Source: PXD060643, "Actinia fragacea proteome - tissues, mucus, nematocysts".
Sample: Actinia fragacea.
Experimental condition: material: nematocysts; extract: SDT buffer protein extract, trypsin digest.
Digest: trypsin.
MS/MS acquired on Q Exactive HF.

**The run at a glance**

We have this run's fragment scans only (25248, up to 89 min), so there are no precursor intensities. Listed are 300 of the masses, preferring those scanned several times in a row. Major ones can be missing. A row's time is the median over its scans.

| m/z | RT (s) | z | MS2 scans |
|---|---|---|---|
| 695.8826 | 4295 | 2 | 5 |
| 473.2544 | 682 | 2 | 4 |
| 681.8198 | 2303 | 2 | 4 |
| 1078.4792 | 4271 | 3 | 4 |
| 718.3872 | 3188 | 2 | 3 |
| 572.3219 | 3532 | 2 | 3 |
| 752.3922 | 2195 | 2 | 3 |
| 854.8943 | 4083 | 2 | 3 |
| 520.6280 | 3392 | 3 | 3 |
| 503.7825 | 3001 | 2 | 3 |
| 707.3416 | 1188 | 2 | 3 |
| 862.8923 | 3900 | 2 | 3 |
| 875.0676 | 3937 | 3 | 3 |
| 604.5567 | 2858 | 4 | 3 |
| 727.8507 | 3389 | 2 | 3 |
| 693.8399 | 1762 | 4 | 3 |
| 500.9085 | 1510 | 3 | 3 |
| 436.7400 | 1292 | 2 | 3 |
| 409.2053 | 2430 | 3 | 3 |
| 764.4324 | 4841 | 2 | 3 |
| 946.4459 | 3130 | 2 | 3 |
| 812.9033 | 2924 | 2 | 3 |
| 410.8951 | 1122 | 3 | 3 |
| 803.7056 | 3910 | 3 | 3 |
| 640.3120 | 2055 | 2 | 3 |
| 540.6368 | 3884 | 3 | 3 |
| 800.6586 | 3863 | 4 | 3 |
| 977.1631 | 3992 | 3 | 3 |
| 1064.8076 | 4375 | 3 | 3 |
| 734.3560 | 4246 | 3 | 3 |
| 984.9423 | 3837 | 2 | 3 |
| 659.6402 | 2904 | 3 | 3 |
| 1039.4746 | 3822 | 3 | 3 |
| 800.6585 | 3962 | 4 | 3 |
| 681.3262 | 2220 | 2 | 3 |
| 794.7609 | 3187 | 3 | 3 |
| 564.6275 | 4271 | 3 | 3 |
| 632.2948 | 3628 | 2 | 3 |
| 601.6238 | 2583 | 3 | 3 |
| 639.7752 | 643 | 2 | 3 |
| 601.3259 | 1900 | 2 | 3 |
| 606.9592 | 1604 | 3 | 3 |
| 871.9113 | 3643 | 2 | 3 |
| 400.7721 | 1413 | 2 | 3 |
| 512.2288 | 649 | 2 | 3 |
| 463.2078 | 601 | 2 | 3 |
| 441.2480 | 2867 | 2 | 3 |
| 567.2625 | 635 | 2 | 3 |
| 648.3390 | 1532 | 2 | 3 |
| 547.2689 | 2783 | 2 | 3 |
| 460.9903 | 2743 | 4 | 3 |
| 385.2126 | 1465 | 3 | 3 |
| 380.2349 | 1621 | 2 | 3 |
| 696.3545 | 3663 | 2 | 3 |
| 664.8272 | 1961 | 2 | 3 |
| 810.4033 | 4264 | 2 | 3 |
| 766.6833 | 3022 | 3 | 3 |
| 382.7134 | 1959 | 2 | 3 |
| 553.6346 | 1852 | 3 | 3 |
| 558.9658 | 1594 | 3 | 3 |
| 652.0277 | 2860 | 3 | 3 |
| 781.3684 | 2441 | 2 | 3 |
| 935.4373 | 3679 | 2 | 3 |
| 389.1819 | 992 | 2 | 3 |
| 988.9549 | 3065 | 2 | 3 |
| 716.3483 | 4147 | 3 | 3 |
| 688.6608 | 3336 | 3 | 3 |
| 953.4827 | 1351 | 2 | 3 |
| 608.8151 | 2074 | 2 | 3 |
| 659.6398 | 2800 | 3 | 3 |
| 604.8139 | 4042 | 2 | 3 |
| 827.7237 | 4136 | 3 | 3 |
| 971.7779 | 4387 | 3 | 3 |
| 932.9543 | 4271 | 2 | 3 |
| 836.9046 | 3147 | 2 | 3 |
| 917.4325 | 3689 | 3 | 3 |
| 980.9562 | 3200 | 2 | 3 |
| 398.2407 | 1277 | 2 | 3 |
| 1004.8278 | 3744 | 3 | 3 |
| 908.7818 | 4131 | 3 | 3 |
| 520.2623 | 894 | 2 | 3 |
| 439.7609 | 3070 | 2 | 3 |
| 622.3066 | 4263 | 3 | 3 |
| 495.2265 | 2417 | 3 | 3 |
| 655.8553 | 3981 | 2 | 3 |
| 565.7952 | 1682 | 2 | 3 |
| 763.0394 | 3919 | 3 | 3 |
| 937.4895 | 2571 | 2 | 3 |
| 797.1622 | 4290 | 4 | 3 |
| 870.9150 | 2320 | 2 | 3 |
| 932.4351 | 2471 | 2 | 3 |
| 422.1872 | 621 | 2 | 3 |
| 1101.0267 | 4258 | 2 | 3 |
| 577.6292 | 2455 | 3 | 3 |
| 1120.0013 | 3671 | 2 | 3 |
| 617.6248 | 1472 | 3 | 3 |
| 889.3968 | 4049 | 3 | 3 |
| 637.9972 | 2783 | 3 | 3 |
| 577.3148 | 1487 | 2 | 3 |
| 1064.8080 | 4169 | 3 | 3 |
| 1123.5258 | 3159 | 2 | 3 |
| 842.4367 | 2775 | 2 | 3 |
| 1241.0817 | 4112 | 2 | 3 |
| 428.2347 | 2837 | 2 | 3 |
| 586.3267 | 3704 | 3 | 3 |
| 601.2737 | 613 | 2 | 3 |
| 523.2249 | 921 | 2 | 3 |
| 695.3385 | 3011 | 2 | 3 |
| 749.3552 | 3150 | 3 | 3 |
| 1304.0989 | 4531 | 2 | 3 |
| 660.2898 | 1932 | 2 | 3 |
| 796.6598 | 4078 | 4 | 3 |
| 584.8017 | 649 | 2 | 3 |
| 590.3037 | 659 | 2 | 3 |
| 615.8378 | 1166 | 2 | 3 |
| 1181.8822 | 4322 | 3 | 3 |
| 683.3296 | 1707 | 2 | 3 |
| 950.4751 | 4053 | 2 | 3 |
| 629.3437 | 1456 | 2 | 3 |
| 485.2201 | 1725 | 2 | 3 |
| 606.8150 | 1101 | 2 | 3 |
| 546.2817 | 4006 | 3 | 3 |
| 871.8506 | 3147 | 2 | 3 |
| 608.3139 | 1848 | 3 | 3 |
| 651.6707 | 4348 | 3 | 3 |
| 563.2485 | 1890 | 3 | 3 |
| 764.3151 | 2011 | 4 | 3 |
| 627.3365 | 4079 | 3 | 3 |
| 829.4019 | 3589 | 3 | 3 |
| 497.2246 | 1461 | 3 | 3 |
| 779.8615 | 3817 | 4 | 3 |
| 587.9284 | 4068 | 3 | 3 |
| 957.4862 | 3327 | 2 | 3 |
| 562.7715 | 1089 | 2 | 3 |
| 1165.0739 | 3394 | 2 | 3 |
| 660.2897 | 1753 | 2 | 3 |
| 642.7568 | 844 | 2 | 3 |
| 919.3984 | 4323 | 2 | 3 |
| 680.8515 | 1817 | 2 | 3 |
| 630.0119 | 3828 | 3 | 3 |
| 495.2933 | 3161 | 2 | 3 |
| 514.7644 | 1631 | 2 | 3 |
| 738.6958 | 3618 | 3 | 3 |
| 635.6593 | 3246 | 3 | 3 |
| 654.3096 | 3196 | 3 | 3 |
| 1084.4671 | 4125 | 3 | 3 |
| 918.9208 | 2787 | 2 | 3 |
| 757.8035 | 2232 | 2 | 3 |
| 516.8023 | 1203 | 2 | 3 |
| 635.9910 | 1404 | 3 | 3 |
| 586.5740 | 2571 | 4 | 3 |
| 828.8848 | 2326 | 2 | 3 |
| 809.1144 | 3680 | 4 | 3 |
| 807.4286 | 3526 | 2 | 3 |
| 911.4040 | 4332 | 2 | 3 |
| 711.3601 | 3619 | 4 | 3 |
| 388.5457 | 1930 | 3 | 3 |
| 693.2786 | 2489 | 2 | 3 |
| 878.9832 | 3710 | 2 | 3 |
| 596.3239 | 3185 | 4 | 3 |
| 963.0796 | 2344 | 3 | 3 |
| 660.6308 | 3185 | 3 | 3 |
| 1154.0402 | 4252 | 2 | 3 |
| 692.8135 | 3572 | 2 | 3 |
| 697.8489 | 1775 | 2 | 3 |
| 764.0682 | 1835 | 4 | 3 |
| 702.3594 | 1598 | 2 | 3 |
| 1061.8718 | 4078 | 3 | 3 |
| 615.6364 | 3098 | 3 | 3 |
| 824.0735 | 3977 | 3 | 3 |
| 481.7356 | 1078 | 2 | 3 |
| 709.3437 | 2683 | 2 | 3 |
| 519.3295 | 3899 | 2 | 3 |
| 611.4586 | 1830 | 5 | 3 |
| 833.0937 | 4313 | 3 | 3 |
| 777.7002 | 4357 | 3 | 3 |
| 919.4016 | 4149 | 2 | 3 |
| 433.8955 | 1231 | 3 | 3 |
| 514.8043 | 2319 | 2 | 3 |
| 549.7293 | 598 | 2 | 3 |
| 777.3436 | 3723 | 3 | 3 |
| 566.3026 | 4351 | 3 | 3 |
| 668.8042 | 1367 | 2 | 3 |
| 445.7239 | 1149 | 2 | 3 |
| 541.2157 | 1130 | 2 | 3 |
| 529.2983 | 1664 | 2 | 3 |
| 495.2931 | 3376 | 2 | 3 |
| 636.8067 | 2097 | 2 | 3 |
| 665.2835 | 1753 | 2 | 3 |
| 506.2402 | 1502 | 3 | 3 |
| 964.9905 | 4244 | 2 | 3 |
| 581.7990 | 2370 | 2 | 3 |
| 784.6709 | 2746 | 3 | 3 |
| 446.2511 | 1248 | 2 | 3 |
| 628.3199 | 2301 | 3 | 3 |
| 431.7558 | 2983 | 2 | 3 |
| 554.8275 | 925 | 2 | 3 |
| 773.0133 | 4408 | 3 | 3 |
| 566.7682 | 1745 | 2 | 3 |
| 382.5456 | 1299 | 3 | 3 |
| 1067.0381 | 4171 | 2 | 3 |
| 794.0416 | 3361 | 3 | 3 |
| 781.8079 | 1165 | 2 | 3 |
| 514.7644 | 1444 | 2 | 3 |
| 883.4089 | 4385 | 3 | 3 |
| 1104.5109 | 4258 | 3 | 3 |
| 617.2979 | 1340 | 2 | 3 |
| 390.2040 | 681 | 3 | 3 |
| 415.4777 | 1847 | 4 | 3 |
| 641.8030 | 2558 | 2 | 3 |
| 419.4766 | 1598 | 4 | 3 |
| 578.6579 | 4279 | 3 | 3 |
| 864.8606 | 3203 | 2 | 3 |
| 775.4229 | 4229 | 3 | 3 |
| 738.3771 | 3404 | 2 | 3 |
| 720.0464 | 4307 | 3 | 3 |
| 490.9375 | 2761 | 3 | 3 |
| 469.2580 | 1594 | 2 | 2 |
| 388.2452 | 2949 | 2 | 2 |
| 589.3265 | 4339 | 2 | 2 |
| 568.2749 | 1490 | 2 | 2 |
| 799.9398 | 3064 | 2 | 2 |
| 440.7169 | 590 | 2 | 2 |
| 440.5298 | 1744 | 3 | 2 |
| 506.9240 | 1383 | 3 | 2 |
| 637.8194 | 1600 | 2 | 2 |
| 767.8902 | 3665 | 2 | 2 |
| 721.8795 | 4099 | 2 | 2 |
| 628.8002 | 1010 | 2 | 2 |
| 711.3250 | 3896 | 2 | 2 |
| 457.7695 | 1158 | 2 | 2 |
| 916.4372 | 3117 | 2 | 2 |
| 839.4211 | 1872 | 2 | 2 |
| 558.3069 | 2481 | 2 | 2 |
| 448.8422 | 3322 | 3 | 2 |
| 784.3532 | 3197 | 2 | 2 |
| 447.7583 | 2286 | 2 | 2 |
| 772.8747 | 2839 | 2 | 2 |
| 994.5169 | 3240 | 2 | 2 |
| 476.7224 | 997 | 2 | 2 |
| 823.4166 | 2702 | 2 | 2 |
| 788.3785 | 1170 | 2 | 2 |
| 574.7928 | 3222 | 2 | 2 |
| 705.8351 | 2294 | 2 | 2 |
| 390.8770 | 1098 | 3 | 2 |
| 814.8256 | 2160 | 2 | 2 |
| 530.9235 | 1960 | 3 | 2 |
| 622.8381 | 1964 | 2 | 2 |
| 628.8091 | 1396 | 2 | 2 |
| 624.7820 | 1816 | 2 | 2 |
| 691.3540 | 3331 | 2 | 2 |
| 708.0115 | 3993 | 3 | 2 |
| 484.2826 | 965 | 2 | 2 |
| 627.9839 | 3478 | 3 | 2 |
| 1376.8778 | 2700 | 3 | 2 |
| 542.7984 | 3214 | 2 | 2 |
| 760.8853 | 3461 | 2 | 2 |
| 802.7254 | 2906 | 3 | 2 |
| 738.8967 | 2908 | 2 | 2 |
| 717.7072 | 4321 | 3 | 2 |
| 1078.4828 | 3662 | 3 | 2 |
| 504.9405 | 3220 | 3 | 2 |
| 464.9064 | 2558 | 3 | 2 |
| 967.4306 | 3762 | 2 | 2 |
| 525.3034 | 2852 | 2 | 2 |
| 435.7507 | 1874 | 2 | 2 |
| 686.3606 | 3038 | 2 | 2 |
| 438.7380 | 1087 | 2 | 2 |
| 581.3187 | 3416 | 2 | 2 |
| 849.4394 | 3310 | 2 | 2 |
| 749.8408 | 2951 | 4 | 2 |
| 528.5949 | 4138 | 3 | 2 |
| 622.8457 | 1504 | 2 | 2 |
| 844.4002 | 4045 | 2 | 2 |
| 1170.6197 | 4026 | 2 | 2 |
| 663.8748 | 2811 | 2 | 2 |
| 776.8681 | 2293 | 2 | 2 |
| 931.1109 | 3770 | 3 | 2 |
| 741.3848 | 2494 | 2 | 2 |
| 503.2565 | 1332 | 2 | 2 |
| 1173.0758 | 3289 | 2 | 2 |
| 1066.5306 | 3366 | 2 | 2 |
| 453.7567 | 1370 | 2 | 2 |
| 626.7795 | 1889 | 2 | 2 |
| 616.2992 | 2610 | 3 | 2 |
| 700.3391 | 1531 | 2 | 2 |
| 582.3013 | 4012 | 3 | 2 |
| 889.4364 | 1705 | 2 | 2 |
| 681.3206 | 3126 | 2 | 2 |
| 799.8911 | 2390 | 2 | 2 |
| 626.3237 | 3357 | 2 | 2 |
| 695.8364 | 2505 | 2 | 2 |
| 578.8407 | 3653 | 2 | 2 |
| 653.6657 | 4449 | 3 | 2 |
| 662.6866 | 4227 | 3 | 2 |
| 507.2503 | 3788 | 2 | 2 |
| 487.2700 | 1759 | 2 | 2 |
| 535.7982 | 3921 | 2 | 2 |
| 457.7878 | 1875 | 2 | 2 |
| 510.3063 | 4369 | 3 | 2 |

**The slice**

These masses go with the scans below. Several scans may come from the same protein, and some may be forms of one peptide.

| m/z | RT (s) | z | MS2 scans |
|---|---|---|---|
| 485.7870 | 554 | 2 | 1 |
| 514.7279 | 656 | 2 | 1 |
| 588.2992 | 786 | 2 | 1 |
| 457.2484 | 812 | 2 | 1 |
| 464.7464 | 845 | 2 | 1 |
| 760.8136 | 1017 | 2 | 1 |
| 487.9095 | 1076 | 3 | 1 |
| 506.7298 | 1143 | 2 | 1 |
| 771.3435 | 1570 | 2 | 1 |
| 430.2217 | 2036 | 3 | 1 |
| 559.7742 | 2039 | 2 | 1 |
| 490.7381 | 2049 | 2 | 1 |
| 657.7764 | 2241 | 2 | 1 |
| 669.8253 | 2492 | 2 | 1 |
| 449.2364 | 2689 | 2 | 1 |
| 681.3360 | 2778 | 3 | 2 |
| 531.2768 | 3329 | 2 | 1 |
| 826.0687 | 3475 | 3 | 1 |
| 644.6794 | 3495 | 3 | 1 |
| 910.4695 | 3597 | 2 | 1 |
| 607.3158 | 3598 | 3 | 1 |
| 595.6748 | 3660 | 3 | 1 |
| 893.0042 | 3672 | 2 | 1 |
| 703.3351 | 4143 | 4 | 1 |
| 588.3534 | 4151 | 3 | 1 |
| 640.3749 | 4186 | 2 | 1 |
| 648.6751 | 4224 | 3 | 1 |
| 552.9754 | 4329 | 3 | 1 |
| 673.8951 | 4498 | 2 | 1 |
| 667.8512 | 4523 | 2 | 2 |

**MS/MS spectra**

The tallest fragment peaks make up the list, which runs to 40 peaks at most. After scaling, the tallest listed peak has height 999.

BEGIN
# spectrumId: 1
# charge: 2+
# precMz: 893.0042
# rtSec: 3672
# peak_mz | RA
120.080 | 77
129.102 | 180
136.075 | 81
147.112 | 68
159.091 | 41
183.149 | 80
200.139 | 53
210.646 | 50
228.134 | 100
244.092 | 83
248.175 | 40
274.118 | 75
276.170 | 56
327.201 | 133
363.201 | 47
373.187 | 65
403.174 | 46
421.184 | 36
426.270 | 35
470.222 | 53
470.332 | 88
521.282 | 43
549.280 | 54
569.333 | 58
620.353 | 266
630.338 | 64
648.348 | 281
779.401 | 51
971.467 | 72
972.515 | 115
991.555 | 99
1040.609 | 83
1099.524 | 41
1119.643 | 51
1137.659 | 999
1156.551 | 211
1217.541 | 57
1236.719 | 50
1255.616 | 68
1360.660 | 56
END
Rank 1: KFSWVPPGLNQATLVK
Certainty: high
Alternative assignments: none close
Peak identities:
mz,ion
147.112,y1
1040.609,y10
1137.659,y11
569.333,y11++
1236.719,y12
276.170,b2
363.201,b3
549.280,b4
648.348,b5
129.102,y1-H2O
1119.643,y11-H2O
630.338,b5-H2O
248.175,a2
521.282,a4
620.353,a5
200.139,LN-CO internal
228.134,LN internal
274.118,SW internal
373.187,SWV internal
403.174,FSW-H2O internal
421.184,FSW internal
120.080,imm F
159.091,imm W

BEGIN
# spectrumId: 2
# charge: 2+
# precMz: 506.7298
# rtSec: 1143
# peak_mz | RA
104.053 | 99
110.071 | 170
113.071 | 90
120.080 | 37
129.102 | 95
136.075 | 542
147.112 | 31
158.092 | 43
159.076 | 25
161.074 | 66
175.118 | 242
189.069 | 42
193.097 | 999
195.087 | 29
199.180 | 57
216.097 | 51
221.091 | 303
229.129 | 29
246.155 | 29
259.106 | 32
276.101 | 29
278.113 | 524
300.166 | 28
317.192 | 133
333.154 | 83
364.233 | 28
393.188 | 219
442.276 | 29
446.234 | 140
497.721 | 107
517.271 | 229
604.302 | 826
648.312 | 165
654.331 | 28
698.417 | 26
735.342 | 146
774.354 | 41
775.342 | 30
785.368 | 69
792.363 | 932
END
Rank 1: GYGMSAEAAR
Certainty: very high
Alternative assignments: none close
Peak identities:
mz,ion
175.118,y1
246.155,y2
317.192,y3
446.234,y4
517.271,y5
604.302,y6
735.342,y7
792.363,y8
221.091,b2
278.113,b3
158.092,y1-NH3
229.129,y2-NH3
300.166,y3-NH3
774.354,y8-H2O
775.342,y8-NH3
193.097,a2
497.721,parent-H2O++
159.076,SA internal
161.074,GM-CO internal
189.069,GM internal
276.101,GMS internal
104.053,imm M
136.075,imm Y

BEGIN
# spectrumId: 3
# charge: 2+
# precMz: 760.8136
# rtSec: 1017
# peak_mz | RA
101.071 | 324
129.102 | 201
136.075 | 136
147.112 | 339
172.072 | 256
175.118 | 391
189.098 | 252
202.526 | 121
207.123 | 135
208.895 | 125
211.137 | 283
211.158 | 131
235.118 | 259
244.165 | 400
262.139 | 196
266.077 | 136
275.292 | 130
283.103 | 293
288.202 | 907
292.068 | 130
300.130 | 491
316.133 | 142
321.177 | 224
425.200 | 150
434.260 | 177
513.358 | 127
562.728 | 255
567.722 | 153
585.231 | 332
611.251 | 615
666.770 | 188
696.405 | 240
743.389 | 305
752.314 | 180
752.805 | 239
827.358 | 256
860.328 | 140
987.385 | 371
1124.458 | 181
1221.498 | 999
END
Rank 1: NGQPHC[+57.0215]LEC[+57.0215]YDK
Certainty: very high
Alternative assignments: none close
Peak identities:
mz,ion
147.112,y1
262.139,y2
425.200,y3
585.231,y4
827.358,y6
987.385,y7
1124.458,y8
562.728,y8++
1221.498,y9
611.251,y9++
172.072,b2
300.130,b3
129.102,y1-H2O
666.770,y10-NH3++
283.103,b3-NH3
207.123,PH-CO internal
235.118,PH internal
101.071,imm Q
136.075,imm Y

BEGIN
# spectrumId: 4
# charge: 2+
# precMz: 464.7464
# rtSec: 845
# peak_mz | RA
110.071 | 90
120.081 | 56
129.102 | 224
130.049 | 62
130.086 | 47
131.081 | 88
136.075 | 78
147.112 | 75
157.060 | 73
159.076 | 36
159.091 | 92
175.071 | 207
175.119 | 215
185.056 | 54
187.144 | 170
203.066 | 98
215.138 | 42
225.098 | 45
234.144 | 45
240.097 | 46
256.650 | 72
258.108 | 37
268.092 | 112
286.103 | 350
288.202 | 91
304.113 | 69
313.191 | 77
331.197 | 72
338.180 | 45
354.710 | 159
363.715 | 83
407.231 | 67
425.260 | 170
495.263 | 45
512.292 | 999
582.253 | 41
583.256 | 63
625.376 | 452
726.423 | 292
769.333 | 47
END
Rank 1: unassigned

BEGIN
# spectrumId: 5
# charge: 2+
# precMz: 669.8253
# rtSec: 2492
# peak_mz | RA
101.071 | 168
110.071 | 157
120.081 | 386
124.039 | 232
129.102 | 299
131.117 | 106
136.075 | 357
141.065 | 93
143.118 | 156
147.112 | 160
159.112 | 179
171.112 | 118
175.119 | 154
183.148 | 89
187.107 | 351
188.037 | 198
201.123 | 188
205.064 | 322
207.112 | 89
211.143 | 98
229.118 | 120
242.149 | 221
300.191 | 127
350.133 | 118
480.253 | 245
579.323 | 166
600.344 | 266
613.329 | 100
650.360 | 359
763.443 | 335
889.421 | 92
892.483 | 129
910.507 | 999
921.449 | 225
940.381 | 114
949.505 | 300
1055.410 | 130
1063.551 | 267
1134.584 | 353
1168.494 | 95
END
Rank 1: GM[+15.9949]ANGEIAVFASR
Certainty: very high
Alternative assignments: none close
Peak identities:
mz,ion
175.119,y1
480.253,y4
579.323,y5
650.360,y6
763.443,y7
892.483,y8
949.505,y9
1063.551,y10
1134.584,y11
205.064,b2
141.065,b2-CH4SO
120.081,imm F

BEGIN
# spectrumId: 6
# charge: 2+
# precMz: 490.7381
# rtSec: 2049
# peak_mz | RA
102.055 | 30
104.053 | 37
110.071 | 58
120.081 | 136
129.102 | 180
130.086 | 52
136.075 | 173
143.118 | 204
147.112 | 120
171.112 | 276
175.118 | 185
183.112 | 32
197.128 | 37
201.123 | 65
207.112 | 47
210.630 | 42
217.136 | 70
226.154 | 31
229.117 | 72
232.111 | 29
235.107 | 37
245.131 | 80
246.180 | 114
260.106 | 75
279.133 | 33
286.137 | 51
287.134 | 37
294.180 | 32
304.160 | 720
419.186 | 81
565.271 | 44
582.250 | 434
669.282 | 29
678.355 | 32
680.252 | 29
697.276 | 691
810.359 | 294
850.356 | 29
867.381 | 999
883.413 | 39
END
Rank 1: LGLDYDER
Certainty: very high
Alternative assignments: none close
Peak identities:
mz,ion
175.118,y1
304.160,y2
419.186,y3
582.250,y4
697.276,y5
810.359,y6
867.381,y7
171.112,b2
287.134,y2-NH3
680.252,y5-NH3
850.356,y7-NH3
143.118,a2
201.123,LD-CO internal
229.117,LD internal
286.137,GLD internal
102.055,imm E
136.075,imm Y

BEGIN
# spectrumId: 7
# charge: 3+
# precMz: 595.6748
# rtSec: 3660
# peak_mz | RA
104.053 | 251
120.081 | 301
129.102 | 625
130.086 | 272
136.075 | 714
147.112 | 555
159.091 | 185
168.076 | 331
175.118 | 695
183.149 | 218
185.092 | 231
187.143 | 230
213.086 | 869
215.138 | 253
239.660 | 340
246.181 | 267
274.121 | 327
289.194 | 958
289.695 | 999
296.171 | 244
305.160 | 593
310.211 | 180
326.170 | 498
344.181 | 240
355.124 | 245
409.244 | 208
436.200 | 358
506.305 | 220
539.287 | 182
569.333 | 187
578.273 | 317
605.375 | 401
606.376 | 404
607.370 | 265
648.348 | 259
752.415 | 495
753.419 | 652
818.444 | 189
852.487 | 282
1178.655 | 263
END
The same neutral mass as scan 1, at another charge and at about the same time. The peaks in common include that scan's b5, y1 and y11++.
Rank 1: KFSWVPPGLNQATLVK
Certainty: low
Alternative assignments: none close
Peak identities:
mz,ion
147.112,y1
246.181,y2
569.333,y11++
648.348,b5
129.102,y1-H2O
130.086,y1-NH3
120.081,imm F
159.091,imm W

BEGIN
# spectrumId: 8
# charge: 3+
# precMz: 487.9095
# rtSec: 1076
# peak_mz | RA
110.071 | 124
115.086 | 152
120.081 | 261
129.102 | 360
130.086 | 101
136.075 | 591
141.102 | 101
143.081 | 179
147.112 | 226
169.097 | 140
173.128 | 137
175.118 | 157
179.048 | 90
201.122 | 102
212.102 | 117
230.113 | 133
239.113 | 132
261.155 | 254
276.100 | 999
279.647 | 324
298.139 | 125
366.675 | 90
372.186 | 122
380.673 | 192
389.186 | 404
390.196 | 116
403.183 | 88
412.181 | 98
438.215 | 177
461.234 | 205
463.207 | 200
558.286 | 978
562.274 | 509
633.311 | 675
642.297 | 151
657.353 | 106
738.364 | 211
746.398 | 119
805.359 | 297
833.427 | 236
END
Rank 1: KHDNFYVPAENK
Certainty: very high
Alternative assignments: none close
Peak identities:
mz,ion
147.112,y1
261.155,y2
390.196,y3
461.234,y4
558.286,y5
279.647,y5++
657.353,y6
642.297,b5
805.359,b6
403.183,b6++
129.102,y1-H2O
130.086,y1-NH3
372.186,y3-H2O
239.113,b4-H2O++
141.102,PA-CO internal
169.097,PA internal
298.139,PAE internal
412.181,PAEN internal
110.071,imm H
120.081,imm F
136.075,imm Y

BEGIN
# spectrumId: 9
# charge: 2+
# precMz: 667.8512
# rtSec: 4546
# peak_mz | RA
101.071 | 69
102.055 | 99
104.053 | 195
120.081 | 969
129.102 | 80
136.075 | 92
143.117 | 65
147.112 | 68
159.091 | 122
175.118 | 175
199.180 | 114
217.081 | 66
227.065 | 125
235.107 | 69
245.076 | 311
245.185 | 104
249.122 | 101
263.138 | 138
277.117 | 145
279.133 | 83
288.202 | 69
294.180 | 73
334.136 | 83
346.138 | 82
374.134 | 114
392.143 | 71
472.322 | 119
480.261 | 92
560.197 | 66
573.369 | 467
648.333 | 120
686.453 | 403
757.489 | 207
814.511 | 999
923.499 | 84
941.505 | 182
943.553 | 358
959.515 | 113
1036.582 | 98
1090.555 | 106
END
Rank 1: EDFEGAITALLR
Certainty: very high
Alternative assignments: none close
Peak identities:
mz,ion
175.118,y1
288.202,y2
472.322,y4
573.369,y5
686.453,y6
757.489,y7
814.511,y8
943.553,y9
245.076,b2
392.143,b3
227.065,b2-H2O
374.134,b3-H2O
560.197,b5-H2O
102.055,a1
217.081,a2
249.122,FE-CO internal
277.117,FE internal
334.136,FEG internal
120.081,imm F

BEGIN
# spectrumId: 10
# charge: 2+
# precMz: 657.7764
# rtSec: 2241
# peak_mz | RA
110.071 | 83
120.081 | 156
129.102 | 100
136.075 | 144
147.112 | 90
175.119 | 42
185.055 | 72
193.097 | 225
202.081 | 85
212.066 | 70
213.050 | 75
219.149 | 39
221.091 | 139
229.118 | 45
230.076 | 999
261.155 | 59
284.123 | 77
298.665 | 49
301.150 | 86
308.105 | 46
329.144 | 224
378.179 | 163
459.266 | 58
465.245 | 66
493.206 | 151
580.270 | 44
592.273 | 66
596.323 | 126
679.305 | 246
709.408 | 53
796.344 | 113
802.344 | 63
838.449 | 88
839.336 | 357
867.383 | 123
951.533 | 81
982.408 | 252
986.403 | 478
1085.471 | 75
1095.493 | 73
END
Rank 1: DNVFC[+57.0215]SVDC[+57.0215]AK
Certainty: very high
Alternative assignments: none close
Peak identities:
mz,ion
147.112,y1
378.179,y3
493.206,y4
592.273,y5
679.305,y6
839.336,y7
986.403,y8
1085.471,y9
230.076,b2
329.144,b3
129.102,y1-H2O
212.066,b2-H2O
213.050,b2-NH3
202.081,a2
301.150,a3
308.105,FC[+57.0215] internal
120.081,imm F

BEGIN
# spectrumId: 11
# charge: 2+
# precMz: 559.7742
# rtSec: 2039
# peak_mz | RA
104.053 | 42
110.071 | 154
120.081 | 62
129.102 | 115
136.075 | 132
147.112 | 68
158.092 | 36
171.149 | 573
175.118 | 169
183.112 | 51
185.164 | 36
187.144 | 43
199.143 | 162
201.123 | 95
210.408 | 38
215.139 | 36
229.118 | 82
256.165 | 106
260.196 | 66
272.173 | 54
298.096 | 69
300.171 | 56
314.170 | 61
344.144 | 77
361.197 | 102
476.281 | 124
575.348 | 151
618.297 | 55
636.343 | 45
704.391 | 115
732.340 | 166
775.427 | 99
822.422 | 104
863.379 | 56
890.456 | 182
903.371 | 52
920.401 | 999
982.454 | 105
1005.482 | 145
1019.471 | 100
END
Rank 1: VVGMNQEWR
Certainty: very high
Alternative assignments: none close
Peak identities:
mz,ion
175.118,y1
361.197,y2
618.297,y4
732.340,y5
863.379,y6
920.401,y7
1019.471,y8
199.143,b2
256.165,b3
158.092,y1-NH3
903.371,y7-NH3
171.149,a2
104.053,imm M

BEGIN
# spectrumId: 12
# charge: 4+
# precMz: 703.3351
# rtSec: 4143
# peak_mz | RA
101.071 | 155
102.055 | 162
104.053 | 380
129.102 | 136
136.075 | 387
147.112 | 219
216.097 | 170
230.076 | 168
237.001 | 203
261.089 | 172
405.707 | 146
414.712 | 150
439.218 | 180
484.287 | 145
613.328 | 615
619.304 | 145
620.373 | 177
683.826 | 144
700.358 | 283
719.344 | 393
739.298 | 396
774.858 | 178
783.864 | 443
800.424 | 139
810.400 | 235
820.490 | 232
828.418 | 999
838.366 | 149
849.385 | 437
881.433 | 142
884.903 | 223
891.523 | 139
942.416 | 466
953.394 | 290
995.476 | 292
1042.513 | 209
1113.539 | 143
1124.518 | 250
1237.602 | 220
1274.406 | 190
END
Rank 1: unknown

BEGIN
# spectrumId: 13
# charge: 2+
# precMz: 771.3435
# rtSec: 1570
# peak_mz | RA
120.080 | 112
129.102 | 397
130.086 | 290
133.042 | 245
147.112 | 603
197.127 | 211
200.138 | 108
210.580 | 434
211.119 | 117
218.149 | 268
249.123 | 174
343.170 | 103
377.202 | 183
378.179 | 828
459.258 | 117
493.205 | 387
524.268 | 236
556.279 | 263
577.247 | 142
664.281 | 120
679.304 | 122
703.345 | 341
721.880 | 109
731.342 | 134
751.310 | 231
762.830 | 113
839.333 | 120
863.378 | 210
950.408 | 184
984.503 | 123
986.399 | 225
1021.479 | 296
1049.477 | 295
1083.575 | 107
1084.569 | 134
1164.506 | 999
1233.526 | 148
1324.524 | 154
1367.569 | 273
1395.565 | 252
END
Against scan 10, this peptide measures about 227.13 Da heavier. Shared peaks include scan 10's y1, y3, y4, y6, y7 and y8. Shifted by that mass: that scan's b3 to 556.279 (b5 here).
Rank 1: ARDNVFC[+57.0215]SVDC[+57.0215]AK
Certainty: very high
Alternative assignments: none close
Peak identities:
mz,ion
147.112,y1
218.149,y2
378.179,y3
493.205,y4
679.304,y6
839.333,y7
986.399,y8
343.170,b3
556.279,b5
703.345,b6
863.378,b7
950.408,b8
1049.477,b9
1164.506,b10
1324.524,b11
1395.565,b12
129.102,y1-H2O
130.086,y1-NH3
200.138,y2-H2O
211.119,b2-NH3
1021.479,a9
1367.569,a12
762.830,parent-NH3++
120.080,imm F
133.042,imm C(cam)

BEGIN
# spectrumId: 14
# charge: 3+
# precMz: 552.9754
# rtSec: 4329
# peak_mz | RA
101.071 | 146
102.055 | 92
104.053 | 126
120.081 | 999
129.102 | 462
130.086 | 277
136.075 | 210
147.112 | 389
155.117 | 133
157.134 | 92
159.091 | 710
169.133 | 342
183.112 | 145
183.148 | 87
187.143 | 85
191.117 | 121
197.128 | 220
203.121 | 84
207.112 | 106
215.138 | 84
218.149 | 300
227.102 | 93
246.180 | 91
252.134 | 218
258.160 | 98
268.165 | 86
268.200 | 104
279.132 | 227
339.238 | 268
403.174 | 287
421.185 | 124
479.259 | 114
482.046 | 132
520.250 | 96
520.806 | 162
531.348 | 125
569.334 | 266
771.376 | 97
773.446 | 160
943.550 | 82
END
Compared with scan 1, the neutral mass is about 128.09 Da lighter. Shared peaks include that scan's y1 and y11++. Shifted by that mass: that scan's b4 to 421.185 (b3 here), b5 to 520.250 (b4 here).
Rank 1: FSWVPPGLNQATLVK
Certainty: very high
Alternative assignments: none close
Peak identities:
mz,ion
147.112,y1
246.180,y2
531.348,y5
773.446,y7
943.550,y9
520.806,y10++
569.334,y11++
421.185,b3
520.250,b4
771.376,b7
129.102,y1-H2O
130.086,y1-NH3
403.174,b3-H2O
207.112,a2
169.133,VP-CO internal
187.143,TL-CO internal
197.128,VP internal
215.138,TL internal
252.134,PPG internal
268.165,PGL internal
479.259,PPGLN internal
101.071,imm Q
120.081,imm F
159.091,imm W

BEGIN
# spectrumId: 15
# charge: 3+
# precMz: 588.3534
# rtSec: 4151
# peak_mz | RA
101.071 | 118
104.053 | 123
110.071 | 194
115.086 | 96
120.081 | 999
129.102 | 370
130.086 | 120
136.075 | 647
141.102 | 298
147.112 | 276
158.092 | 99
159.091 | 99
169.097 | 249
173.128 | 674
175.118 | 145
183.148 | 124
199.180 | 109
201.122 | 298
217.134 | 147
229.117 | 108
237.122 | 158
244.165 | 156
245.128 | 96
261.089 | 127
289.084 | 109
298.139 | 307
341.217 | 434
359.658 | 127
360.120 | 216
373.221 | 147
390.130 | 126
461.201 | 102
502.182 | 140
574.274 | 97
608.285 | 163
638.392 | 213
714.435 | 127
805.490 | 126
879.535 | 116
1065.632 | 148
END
Rank 1: SLSSLPLSVLQLQHLK
Certainty: high
Alternative assignments: none close
Peak identities:
mz,ion
147.112,y1
638.392,y5
879.535,y7
1065.632,y9
201.122,b2
129.102,y1-H2O
130.086,y1-NH3
173.128,a2
341.217,VLQ internal
101.071,imm Q
110.071,imm H

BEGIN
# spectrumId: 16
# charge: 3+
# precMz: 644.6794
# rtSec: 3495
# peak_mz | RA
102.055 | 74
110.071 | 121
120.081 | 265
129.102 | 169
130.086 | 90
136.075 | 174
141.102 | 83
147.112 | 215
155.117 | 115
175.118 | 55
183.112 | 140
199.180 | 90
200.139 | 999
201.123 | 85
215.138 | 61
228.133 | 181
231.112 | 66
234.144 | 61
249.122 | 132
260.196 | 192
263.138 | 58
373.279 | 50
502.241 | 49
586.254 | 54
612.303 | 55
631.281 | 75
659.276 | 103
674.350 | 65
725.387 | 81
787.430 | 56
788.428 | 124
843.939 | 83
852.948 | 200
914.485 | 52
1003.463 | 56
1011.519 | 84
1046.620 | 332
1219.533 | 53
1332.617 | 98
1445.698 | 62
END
Rank 1: NIESFTGHPVNSYLIIK
Certainty: high
Alternative assignments: none close
Peak identities:
mz,ion
147.112,y1
260.196,y2
373.279,y3
1046.620,y9
788.428,y14++
852.948,y15++
228.133,b2
129.102,y1-H2O
130.086,y1-NH3
843.939,y15-H2O++
200.139,a2
231.112,FT-H2O internal
249.122,FT internal
674.350,PVNSYL internal
102.055,imm E
110.071,imm H
120.081,imm F
136.075,imm Y

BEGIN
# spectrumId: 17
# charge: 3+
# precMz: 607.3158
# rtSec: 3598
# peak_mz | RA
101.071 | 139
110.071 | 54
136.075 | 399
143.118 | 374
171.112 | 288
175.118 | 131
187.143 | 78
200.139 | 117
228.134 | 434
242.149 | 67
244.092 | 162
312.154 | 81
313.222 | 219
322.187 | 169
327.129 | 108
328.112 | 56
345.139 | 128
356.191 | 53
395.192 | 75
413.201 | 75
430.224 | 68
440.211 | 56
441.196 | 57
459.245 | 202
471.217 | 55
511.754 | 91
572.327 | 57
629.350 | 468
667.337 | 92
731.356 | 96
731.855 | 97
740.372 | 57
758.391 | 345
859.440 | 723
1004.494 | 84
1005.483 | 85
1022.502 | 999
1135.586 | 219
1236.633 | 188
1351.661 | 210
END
Rank 1: IGGIQDTIYTEGLHFR
Certainty: very high
Alternative assignments: none close
Peak identities:
mz,ion
175.118,y1
322.187,y2
459.245,y3
572.327,y4
629.350,y5
758.391,y6
859.440,y7
430.224,y7++
1022.502,y8
511.754,y8++
1135.586,y9
1236.633,y10
1351.661,y11
171.112,b2
228.134,b3
1004.494,y8-H2O
1005.483,y8-NH3
731.356,y12-H2O++
731.855,y12-NH3++
667.337,b7-H2O
143.118,a2
200.139,a3
242.149,IQ internal
244.092,QD internal
327.129,QDT-H2O internal
345.139,QDT internal
356.191,GGIQ internal
101.071,imm Q
110.071,imm H
136.075,imm Y

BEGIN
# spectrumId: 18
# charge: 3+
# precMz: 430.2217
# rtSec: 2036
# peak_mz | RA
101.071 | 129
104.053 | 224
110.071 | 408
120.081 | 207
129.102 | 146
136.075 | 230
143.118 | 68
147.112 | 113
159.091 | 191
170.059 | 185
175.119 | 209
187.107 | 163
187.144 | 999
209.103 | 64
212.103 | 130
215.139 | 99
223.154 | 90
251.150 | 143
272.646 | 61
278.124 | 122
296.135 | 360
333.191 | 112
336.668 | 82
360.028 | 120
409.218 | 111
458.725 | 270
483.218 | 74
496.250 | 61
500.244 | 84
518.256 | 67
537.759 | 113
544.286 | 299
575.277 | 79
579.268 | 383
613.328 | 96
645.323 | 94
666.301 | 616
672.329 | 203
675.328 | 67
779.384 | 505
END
Rank 1: TLSAHLSPC[+57.0215]FR
Certainty: very high
Alternative assignments: none close
Peak identities:
mz,ion
175.119,y1
579.268,y4
666.301,y5
779.384,y6
458.725,y7++
537.759,y9++
215.139,b2
187.144,a2
209.103,AH internal
223.154,HL-CO internal
251.150,HL internal
278.124,SAH-H2O internal
296.135,SAH internal
409.218,LSAH internal
110.071,imm H
120.081,imm F

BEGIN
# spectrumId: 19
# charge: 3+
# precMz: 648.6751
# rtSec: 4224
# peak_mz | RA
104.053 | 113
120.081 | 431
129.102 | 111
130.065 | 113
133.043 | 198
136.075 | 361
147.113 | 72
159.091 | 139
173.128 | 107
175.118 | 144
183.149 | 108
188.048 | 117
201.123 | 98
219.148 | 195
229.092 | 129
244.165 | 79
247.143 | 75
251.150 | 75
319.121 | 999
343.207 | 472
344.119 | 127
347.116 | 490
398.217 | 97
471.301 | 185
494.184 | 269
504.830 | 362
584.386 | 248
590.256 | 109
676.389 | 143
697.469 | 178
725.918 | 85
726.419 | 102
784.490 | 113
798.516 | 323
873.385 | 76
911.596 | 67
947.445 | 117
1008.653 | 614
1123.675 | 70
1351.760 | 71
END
Rank 1: C[+57.0215]WFVNNDPLTILKPAR
Certainty: very high
Alternative assignments: none close
Peak identities:
mz,ion
175.118,y1
343.207,y3
471.301,y4
584.386,y5
697.469,y6
798.516,y7
911.596,y8
1008.653,y9
504.830,y9++
1123.675,y10
1351.760,y12
676.389,y12++
725.918,y13++
347.116,b2
494.184,b3
133.043,a1
319.121,a2
219.148,FV-CO internal
229.092,NN internal
247.143,FV internal
344.119,NND internal
120.081,imm F
159.091,imm W
726.419,y13++ 13C

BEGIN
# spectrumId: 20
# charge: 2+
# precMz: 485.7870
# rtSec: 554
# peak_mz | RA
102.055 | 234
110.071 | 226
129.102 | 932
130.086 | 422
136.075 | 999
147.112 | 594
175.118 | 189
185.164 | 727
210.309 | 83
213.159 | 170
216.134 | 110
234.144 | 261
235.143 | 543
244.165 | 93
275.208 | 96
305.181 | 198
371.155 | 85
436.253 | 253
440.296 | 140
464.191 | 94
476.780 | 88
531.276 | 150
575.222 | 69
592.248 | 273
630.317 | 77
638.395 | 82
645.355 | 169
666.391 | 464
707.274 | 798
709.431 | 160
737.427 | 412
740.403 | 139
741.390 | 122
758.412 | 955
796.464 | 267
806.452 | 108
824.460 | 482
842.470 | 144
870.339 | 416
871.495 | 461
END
Rank 1: VLARPEASK
Certainty: very high
Alternative assignments: none close
Peak identities:
mz,ion
147.112,y1
234.144,y2
305.181,y3
531.276,y5
758.412,y7
871.495,y8
436.253,y8++
213.159,b2
440.296,b4
666.391,b6
737.427,b7
824.460,b8
129.102,y1-H2O
130.086,y1-NH3
216.134,y2-H2O
740.403,y7-H2O
741.390,y7-NH3
806.452,b8-H2O
185.164,a2
638.395,a6
709.431,a7
796.464,a8
476.780,parent-H2O++
102.055,imm E

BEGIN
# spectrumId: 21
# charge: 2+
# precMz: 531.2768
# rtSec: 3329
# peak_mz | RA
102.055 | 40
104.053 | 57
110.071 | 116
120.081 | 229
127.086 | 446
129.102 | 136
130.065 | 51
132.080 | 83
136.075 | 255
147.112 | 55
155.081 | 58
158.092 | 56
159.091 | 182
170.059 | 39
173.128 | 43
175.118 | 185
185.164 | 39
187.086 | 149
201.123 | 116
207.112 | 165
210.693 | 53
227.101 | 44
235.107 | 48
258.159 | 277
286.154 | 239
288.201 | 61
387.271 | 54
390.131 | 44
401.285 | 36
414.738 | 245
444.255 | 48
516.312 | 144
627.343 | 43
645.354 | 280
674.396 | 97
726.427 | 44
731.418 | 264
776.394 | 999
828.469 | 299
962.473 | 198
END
Rank 1: VWMEEVLR
Certainty: very high
Alternative assignments: none close
Peak identities:
mz,ion
175.118,y1
288.201,y2
387.271,y3
516.312,y4
645.354,y5
776.394,y6
962.473,y7
286.154,b2
158.092,y1-NH3
627.343,y5-H2O
258.159,a2
390.131,MEE internal
102.055,imm E
104.053,imm M
159.091,imm W

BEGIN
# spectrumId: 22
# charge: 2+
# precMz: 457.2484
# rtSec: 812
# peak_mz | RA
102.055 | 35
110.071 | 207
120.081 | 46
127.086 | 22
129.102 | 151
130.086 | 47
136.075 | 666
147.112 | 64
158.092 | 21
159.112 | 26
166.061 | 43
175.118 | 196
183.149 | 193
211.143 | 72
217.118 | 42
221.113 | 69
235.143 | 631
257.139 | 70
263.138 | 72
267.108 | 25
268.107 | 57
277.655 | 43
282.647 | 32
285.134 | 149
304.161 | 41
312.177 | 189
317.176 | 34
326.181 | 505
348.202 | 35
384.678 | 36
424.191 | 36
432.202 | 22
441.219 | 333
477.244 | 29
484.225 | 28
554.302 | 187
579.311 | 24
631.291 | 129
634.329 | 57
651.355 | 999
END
Rank 1: YVPLHER
Certainty: very high
Alternative assignments: none close
Peak identities:
mz,ion
175.118,y1
304.161,y2
441.219,y3
554.302,y4
277.655,y4++
651.355,y5
326.181,y5++
263.138,b2
158.092,y1-NH3
424.191,y3-NH3
634.329,y5-NH3
317.176,y5-H2O++
235.143,a2
183.149,PL-CO internal
211.143,PL internal
267.108,HE internal
348.202,PLH internal
477.244,PLHE internal
102.055,imm E
110.071,imm H
136.075,imm Y

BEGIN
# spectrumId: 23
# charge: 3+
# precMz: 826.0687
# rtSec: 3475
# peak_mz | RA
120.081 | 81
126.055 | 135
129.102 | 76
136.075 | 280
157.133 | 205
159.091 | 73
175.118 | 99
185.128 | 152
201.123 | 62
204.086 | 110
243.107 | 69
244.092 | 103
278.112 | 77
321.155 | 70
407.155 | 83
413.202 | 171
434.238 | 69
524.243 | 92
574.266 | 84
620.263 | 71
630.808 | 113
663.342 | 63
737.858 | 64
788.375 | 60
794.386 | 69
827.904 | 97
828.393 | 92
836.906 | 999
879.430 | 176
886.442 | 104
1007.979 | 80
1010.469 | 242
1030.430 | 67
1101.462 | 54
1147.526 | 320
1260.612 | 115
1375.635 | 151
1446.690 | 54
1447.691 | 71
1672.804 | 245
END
Rank 1: LAGGYENVPTVDIHMNQIGYER
Certainty: very high
Alternative assignments: none close
Peak identities:
mz,ion
175.118,y1
524.243,y4
879.430,y7
1010.469,y8
1147.526,y9
574.266,y9++
1260.612,y10
630.808,y10++
1375.635,y11
737.858,y12++
788.375,y13++
1672.804,y14
836.906,y14++
886.442,y15++
1007.979,y17++
185.128,b2
827.904,y14-H2O++
828.393,y14-NH3++
157.133,a2
201.123,TV internal
243.107,NQ internal
244.092,EN internal
278.112,GGY internal
407.155,YEN internal
413.202,PTVD internal
663.342,PTVDIH internal
136.075,imm Y

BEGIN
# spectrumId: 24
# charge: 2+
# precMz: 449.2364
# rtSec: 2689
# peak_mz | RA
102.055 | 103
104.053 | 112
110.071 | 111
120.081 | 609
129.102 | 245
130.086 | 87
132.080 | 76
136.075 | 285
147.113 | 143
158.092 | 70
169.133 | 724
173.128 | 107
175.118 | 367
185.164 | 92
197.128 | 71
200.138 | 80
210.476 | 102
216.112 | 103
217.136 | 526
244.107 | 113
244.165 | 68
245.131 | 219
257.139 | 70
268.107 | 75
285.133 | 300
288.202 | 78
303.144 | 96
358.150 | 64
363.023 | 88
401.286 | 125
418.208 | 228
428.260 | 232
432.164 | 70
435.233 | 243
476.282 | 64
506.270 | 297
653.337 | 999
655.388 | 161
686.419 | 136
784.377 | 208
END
Rank 1: LMFAPYR
Certainty: very high
Alternative assignments: none close
Peak identities:
mz,ion
175.118,y1
435.233,y3
506.270,y4
653.337,y5
784.377,y6
245.131,b2
158.092,y1-NH3
418.208,y3-NH3
217.136,a2
104.053,imm M
120.081,imm F
136.075,imm Y

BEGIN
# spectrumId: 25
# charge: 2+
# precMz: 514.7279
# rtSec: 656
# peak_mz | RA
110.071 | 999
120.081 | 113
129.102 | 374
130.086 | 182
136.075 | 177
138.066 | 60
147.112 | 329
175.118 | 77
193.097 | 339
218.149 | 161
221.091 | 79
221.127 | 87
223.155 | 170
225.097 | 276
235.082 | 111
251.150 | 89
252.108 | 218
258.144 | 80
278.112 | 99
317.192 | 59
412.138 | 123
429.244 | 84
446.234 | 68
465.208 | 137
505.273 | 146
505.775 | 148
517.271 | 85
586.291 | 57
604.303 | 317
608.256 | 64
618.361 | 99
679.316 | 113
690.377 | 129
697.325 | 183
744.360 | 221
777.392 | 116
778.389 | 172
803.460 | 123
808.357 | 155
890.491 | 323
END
Against scan 2, this peptide measures about 16.00 Da heavier. The peaks in common include that scan's b2, b3, y1, y3, y4, y5 and y6. Moved by the same mass: scan 2's y8 to 808.357.
Rank 1: GYGM[+15.9949]SAEAAR
Certainty: very high
Alternative assignments: none close
Peak identities:
mz,ion
175.118,y1
317.192,y3
446.234,y4
517.271,y5
604.303,y6
808.357,y8
221.091,b2
278.112,b3
586.291,y6-H2O
744.360,y8-CH4SO
193.097,a2
136.075,imm Y
Looks chimeric with: NHC[+57.0215]PVFQK (2+, m/z 515.25): y1 147.112, b2 252.108, b3 412.138, b5 608.256, y5 618.361, y6 778.389

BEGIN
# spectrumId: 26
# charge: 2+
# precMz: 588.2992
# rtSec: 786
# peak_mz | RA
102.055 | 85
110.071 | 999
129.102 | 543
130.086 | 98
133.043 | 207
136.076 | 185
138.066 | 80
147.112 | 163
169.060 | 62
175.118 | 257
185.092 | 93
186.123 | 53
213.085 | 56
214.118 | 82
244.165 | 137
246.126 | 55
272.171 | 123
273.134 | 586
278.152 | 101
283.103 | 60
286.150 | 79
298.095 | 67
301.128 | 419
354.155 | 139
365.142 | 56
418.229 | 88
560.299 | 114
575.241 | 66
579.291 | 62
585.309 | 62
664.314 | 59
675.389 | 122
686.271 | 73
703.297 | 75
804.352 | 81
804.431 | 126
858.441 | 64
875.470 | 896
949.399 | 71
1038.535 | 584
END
Rank 1: HYAEQFKPR
Certainty: very high
Alternative assignments: none close
Peak identities:
mz,ion
175.118,y1
272.171,y2
675.389,y5
804.431,y6
875.470,y7
1038.535,y8
301.128,b2
858.441,y7-NH3
354.155,b3-H2O
273.134,a2
579.291,parent-H2O++
102.055,imm E
110.071,imm H
136.076,imm Y

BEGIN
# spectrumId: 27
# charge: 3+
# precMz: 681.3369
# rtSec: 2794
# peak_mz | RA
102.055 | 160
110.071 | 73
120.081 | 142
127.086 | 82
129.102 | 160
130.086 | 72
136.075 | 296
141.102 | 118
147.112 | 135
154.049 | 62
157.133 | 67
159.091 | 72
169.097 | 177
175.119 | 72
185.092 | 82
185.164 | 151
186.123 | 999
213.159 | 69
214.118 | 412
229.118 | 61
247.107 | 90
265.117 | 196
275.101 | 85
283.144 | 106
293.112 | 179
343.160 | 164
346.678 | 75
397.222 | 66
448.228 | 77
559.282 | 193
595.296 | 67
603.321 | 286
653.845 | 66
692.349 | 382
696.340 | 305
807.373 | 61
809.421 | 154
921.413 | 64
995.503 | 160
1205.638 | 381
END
Rank 1: NVEYETTPLWIHGNGPSK
Certainty: very high
Alternative assignments: none close
Peak identities:
mz,ion
147.112,y1
559.282,y6
696.340,y7
809.421,y8
995.503,y9
1205.638,y11
603.321,y11++
653.845,y12++
214.118,b2
343.160,b3
129.102,y1-H2O
130.086,y1-NH3
186.123,a2
185.092,PS internal
229.118,VE internal
265.117,EY-CO internal
275.101,EY-H2O internal
293.112,EY internal
397.222,PLW internal
102.055,imm E
110.071,imm H
136.075,imm Y
159.091,imm W

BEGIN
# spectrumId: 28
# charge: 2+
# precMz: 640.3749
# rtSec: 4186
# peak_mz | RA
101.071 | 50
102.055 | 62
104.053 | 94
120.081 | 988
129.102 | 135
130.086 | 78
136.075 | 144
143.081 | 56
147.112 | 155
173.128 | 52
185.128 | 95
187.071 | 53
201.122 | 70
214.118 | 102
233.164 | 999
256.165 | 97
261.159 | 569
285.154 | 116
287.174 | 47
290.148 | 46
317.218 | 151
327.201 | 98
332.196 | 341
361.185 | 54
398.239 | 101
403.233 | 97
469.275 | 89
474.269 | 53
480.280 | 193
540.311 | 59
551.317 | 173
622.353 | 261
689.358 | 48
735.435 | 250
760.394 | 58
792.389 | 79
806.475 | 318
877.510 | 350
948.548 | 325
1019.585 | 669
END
Rank 1: FLAAAALAAYGIK
Certainty: very high
Alternative assignments: none close
Peak identities:
mz,ion
147.112,y1
317.218,y3
480.280,y4
551.317,y5
622.353,y6
735.435,y7
806.475,y8
877.510,y9
948.548,y10
1019.585,y11
261.159,b2
332.196,b3
403.233,b4
474.269,b5
129.102,y1-H2O
130.086,y1-NH3
233.164,a2
143.081,AA internal
185.128,LA internal
214.118,AAA internal
256.165,LAA internal
285.154,AAAA internal
327.201,LAAA internal
120.081,imm F
136.075,imm Y

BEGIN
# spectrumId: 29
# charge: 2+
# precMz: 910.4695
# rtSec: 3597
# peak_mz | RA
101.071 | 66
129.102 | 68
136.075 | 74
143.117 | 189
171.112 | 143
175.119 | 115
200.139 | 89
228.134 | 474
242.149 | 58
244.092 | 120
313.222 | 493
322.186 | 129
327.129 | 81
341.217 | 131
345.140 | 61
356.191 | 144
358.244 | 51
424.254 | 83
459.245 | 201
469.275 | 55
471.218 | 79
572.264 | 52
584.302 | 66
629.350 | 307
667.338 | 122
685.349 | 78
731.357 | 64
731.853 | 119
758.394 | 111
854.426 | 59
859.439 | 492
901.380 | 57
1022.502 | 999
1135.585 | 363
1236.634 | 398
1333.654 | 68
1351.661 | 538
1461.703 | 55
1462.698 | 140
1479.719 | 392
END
The same neutral mass as scan 17, in a different charge state and at about the same time. Shared peaks include scan 17's y3, y5, y6, y7, y8, y9, y10 and y11.
Rank 1: IGGIQDTIYTEGLHFR
Certainty: very high
Alternative assignments: none close
Peak identities:
mz,ion
175.119,y1
322.186,y2
459.245,y3
629.350,y5
758.394,y6
859.439,y7
1022.502,y8
1135.585,y9
1236.634,y10
1351.661,y11
1479.719,y12
171.112,b2
228.134,b3
341.217,b4
469.275,b5
584.302,b6
685.349,b7
1333.654,y11-H2O
1461.703,y12-H2O
1462.698,y12-NH3
731.357,y12-H2O++
731.853,y12-NH3++
667.338,b7-H2O
143.117,a2
200.139,a3
313.222,a4
242.149,IQ internal
244.092,QD internal
327.129,QDT-H2O internal
345.140,QDT internal
356.191,GGIQ internal
101.071,imm Q
136.075,imm Y

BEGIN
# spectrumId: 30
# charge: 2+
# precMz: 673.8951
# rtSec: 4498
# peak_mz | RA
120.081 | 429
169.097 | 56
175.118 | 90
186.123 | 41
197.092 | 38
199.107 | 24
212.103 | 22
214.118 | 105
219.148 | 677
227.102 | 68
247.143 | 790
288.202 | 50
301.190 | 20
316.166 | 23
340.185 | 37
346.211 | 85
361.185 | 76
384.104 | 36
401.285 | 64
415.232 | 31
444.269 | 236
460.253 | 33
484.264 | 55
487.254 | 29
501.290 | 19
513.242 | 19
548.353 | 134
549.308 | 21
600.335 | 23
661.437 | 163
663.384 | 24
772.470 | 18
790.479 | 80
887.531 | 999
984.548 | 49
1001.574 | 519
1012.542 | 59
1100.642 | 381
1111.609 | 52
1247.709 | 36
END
Rank 1: VFVNPEIFIIR
Certainty: very high
Alternative assignments: none close
Peak identities:
mz,ion
175.118,y1
288.202,y2
401.285,y3
548.353,y4
661.437,y5
790.479,y6
887.531,y7
444.269,y7++
1001.574,y8
501.290,y8++
1100.642,y9
1247.709,y10
247.143,b2
346.211,b3
460.253,b4
772.470,y6-H2O
984.548,y8-NH3
219.148,a2
186.123,VN-CO internal
199.107,PE-CO internal
212.103,NP internal
214.118,VN internal
227.102,PE internal
340.185,PEI internal
361.185,FVN internal
487.254,PEIF internal
600.335,PEIFI internal
120.081,imm F

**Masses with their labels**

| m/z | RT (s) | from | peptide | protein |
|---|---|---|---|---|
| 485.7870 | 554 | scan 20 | VLARPEASK | Prohibitin (A0A6P8IE11) |
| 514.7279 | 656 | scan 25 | GYGM[+15.9949]SAEAAR | Myophilin-like (A0A6P8HDH6) |
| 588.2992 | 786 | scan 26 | HYAEQFKPR | Testin-like isoform X1 (A0A6P8IH80) |
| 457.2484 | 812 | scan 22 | YVPLHER | Testin-like isoform X1 (A0A6P8IH80) |
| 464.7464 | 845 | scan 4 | unknown | - |
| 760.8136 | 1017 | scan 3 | NGQPHC[+57.0215]LEC[+57.0215]YDK | Testin-like isoform X1 (A0A6P8IH80) |
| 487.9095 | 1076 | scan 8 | KHDNFYVPAENK | Large ribosomal subunit protein uL30 (A0A6P8I9H4) |
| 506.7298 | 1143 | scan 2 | GYGMSAEAAR | Myophilin-like (A0A6P8HDH6) |
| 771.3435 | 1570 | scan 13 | ARDNVFC[+57.0215]SVDC[+57.0215]AK | Testin-like isoform X1 (A0A6P8IH80) |
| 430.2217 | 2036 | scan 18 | TLSAHLSPC[+57.0215]FR | Small ribosomal subunit protein uS17 (A0A6P8ICF9) |
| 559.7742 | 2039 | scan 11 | VVGMNQEWR | procollagen-lysine 5-dioxygenase (A0A6P8IM08) |
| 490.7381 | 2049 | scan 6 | LGLDYDER | Prohibitin (A0A6P8IE11) |
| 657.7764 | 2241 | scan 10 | DNVFC[+57.0215]SVDC[+57.0215]AK | Testin-like isoform X1 (A0A6P8IH80) |
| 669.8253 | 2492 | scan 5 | GM[+15.9949]ANGEIAVFASR | Testin-like isoform X1 (A0A6P8IH80) |
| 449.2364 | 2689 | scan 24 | LMFAPYR | procollagen-proline 4-dioxygenase (A0A6P8IE07) |
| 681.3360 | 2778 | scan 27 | NVEYETTPLWIHGNGPSK | procollagen-lysine 5-dioxygenase (A0A6P8IM08) |
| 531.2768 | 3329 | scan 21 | VWMEEVLR | procollagen-proline 4-dioxygenase (A0A6P8IE07) |
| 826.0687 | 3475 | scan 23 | LAGGYENVPTVDIHMNQIGYER | procollagen-lysine 5-dioxygenase (A0A6P8IM08) |
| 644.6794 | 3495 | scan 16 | NIESFTGHPVNSYLIIK | procollagen-proline 4-dioxygenase (A0A6P8IE07) |
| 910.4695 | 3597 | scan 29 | IGGIQDTIYTEGLHFR | Prohibitin (A0A6P8IE11) |
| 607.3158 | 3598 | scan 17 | IGGIQDTIYTEGLHFR | Prohibitin (A0A6P8IE11) |
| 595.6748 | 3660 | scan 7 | KFSWVPPGLNQATLVK (uncertain) | Testin-like isoform X1 (A0A6P8IH80), if the peptide is right |
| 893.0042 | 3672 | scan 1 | KFSWVPPGLNQATLVK | Testin-like isoform X1 (A0A6P8IH80) |
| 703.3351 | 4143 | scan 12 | unknown | - |
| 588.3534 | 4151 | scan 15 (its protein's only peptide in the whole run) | SLSSLPLSVLQLQHLK | Uncharacterized protein LOC116301525 (A0A6P8IIW9) (rests on one peptide) |
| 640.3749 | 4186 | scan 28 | FLAAAALAAYGIK | Prohibitin (A0A6P8IE11) |
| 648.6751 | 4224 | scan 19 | C[+57.0215]WFVNNDPLTILKPAR | procollagen-proline 4-dioxygenase (A0A6P8IE07) |
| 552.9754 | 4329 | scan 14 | FSWVPPGLNQATLVK | Testin-like isoform X1 (A0A6P8IH80) |
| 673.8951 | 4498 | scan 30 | VFVNPEIFIIR | procollagen-proline 4-dioxygenase (A0A6P8IE07) |
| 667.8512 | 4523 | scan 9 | EDFEGAITALLR | procollagen-proline 4-dioxygenase (A0A6P8IE07) |

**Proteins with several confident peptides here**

- Scans 1, 3, 5, 10, 13, 14, 22 and 26: 8 peptides of Testin-like isoform X1 (LOC116301239, A0A6P8IH80, Actinia tenebrosa). These scans cover residues 20-26, 111-126, 211-223, 261-269, 313-324 and 375-387 of its 393 residues. Scan 7 may belong here too.
- Scans 6, 17, 20, 28 and 29: 4 peptides of Prohibitin (LOC116300145, A0A6P8IE11, Actinia tenebrosa). These scans cover residues 25-37, 55-70, 107-115 and 123-130 of its 298 residues.
- Scans 9, 16, 19, 21, 24 and 30: 6 peptides of procollagen-proline 4-dioxygenase (LOC116299395, A0A6P8IE07, Actinia tenebrosa). These scans cover residues 77-93, 129-140, 189-196, 324-339, 343-353 and 385-391 of its 545 residues.
- Scans 11, 23 and 27: 3 peptides of procollagen-lysine 5-dioxygenase (LOC116302656, A0A6P8IM08, Actinia tenebrosa). These scans cover residues 65-73, 247-264 and 605-626 of its 743 residues.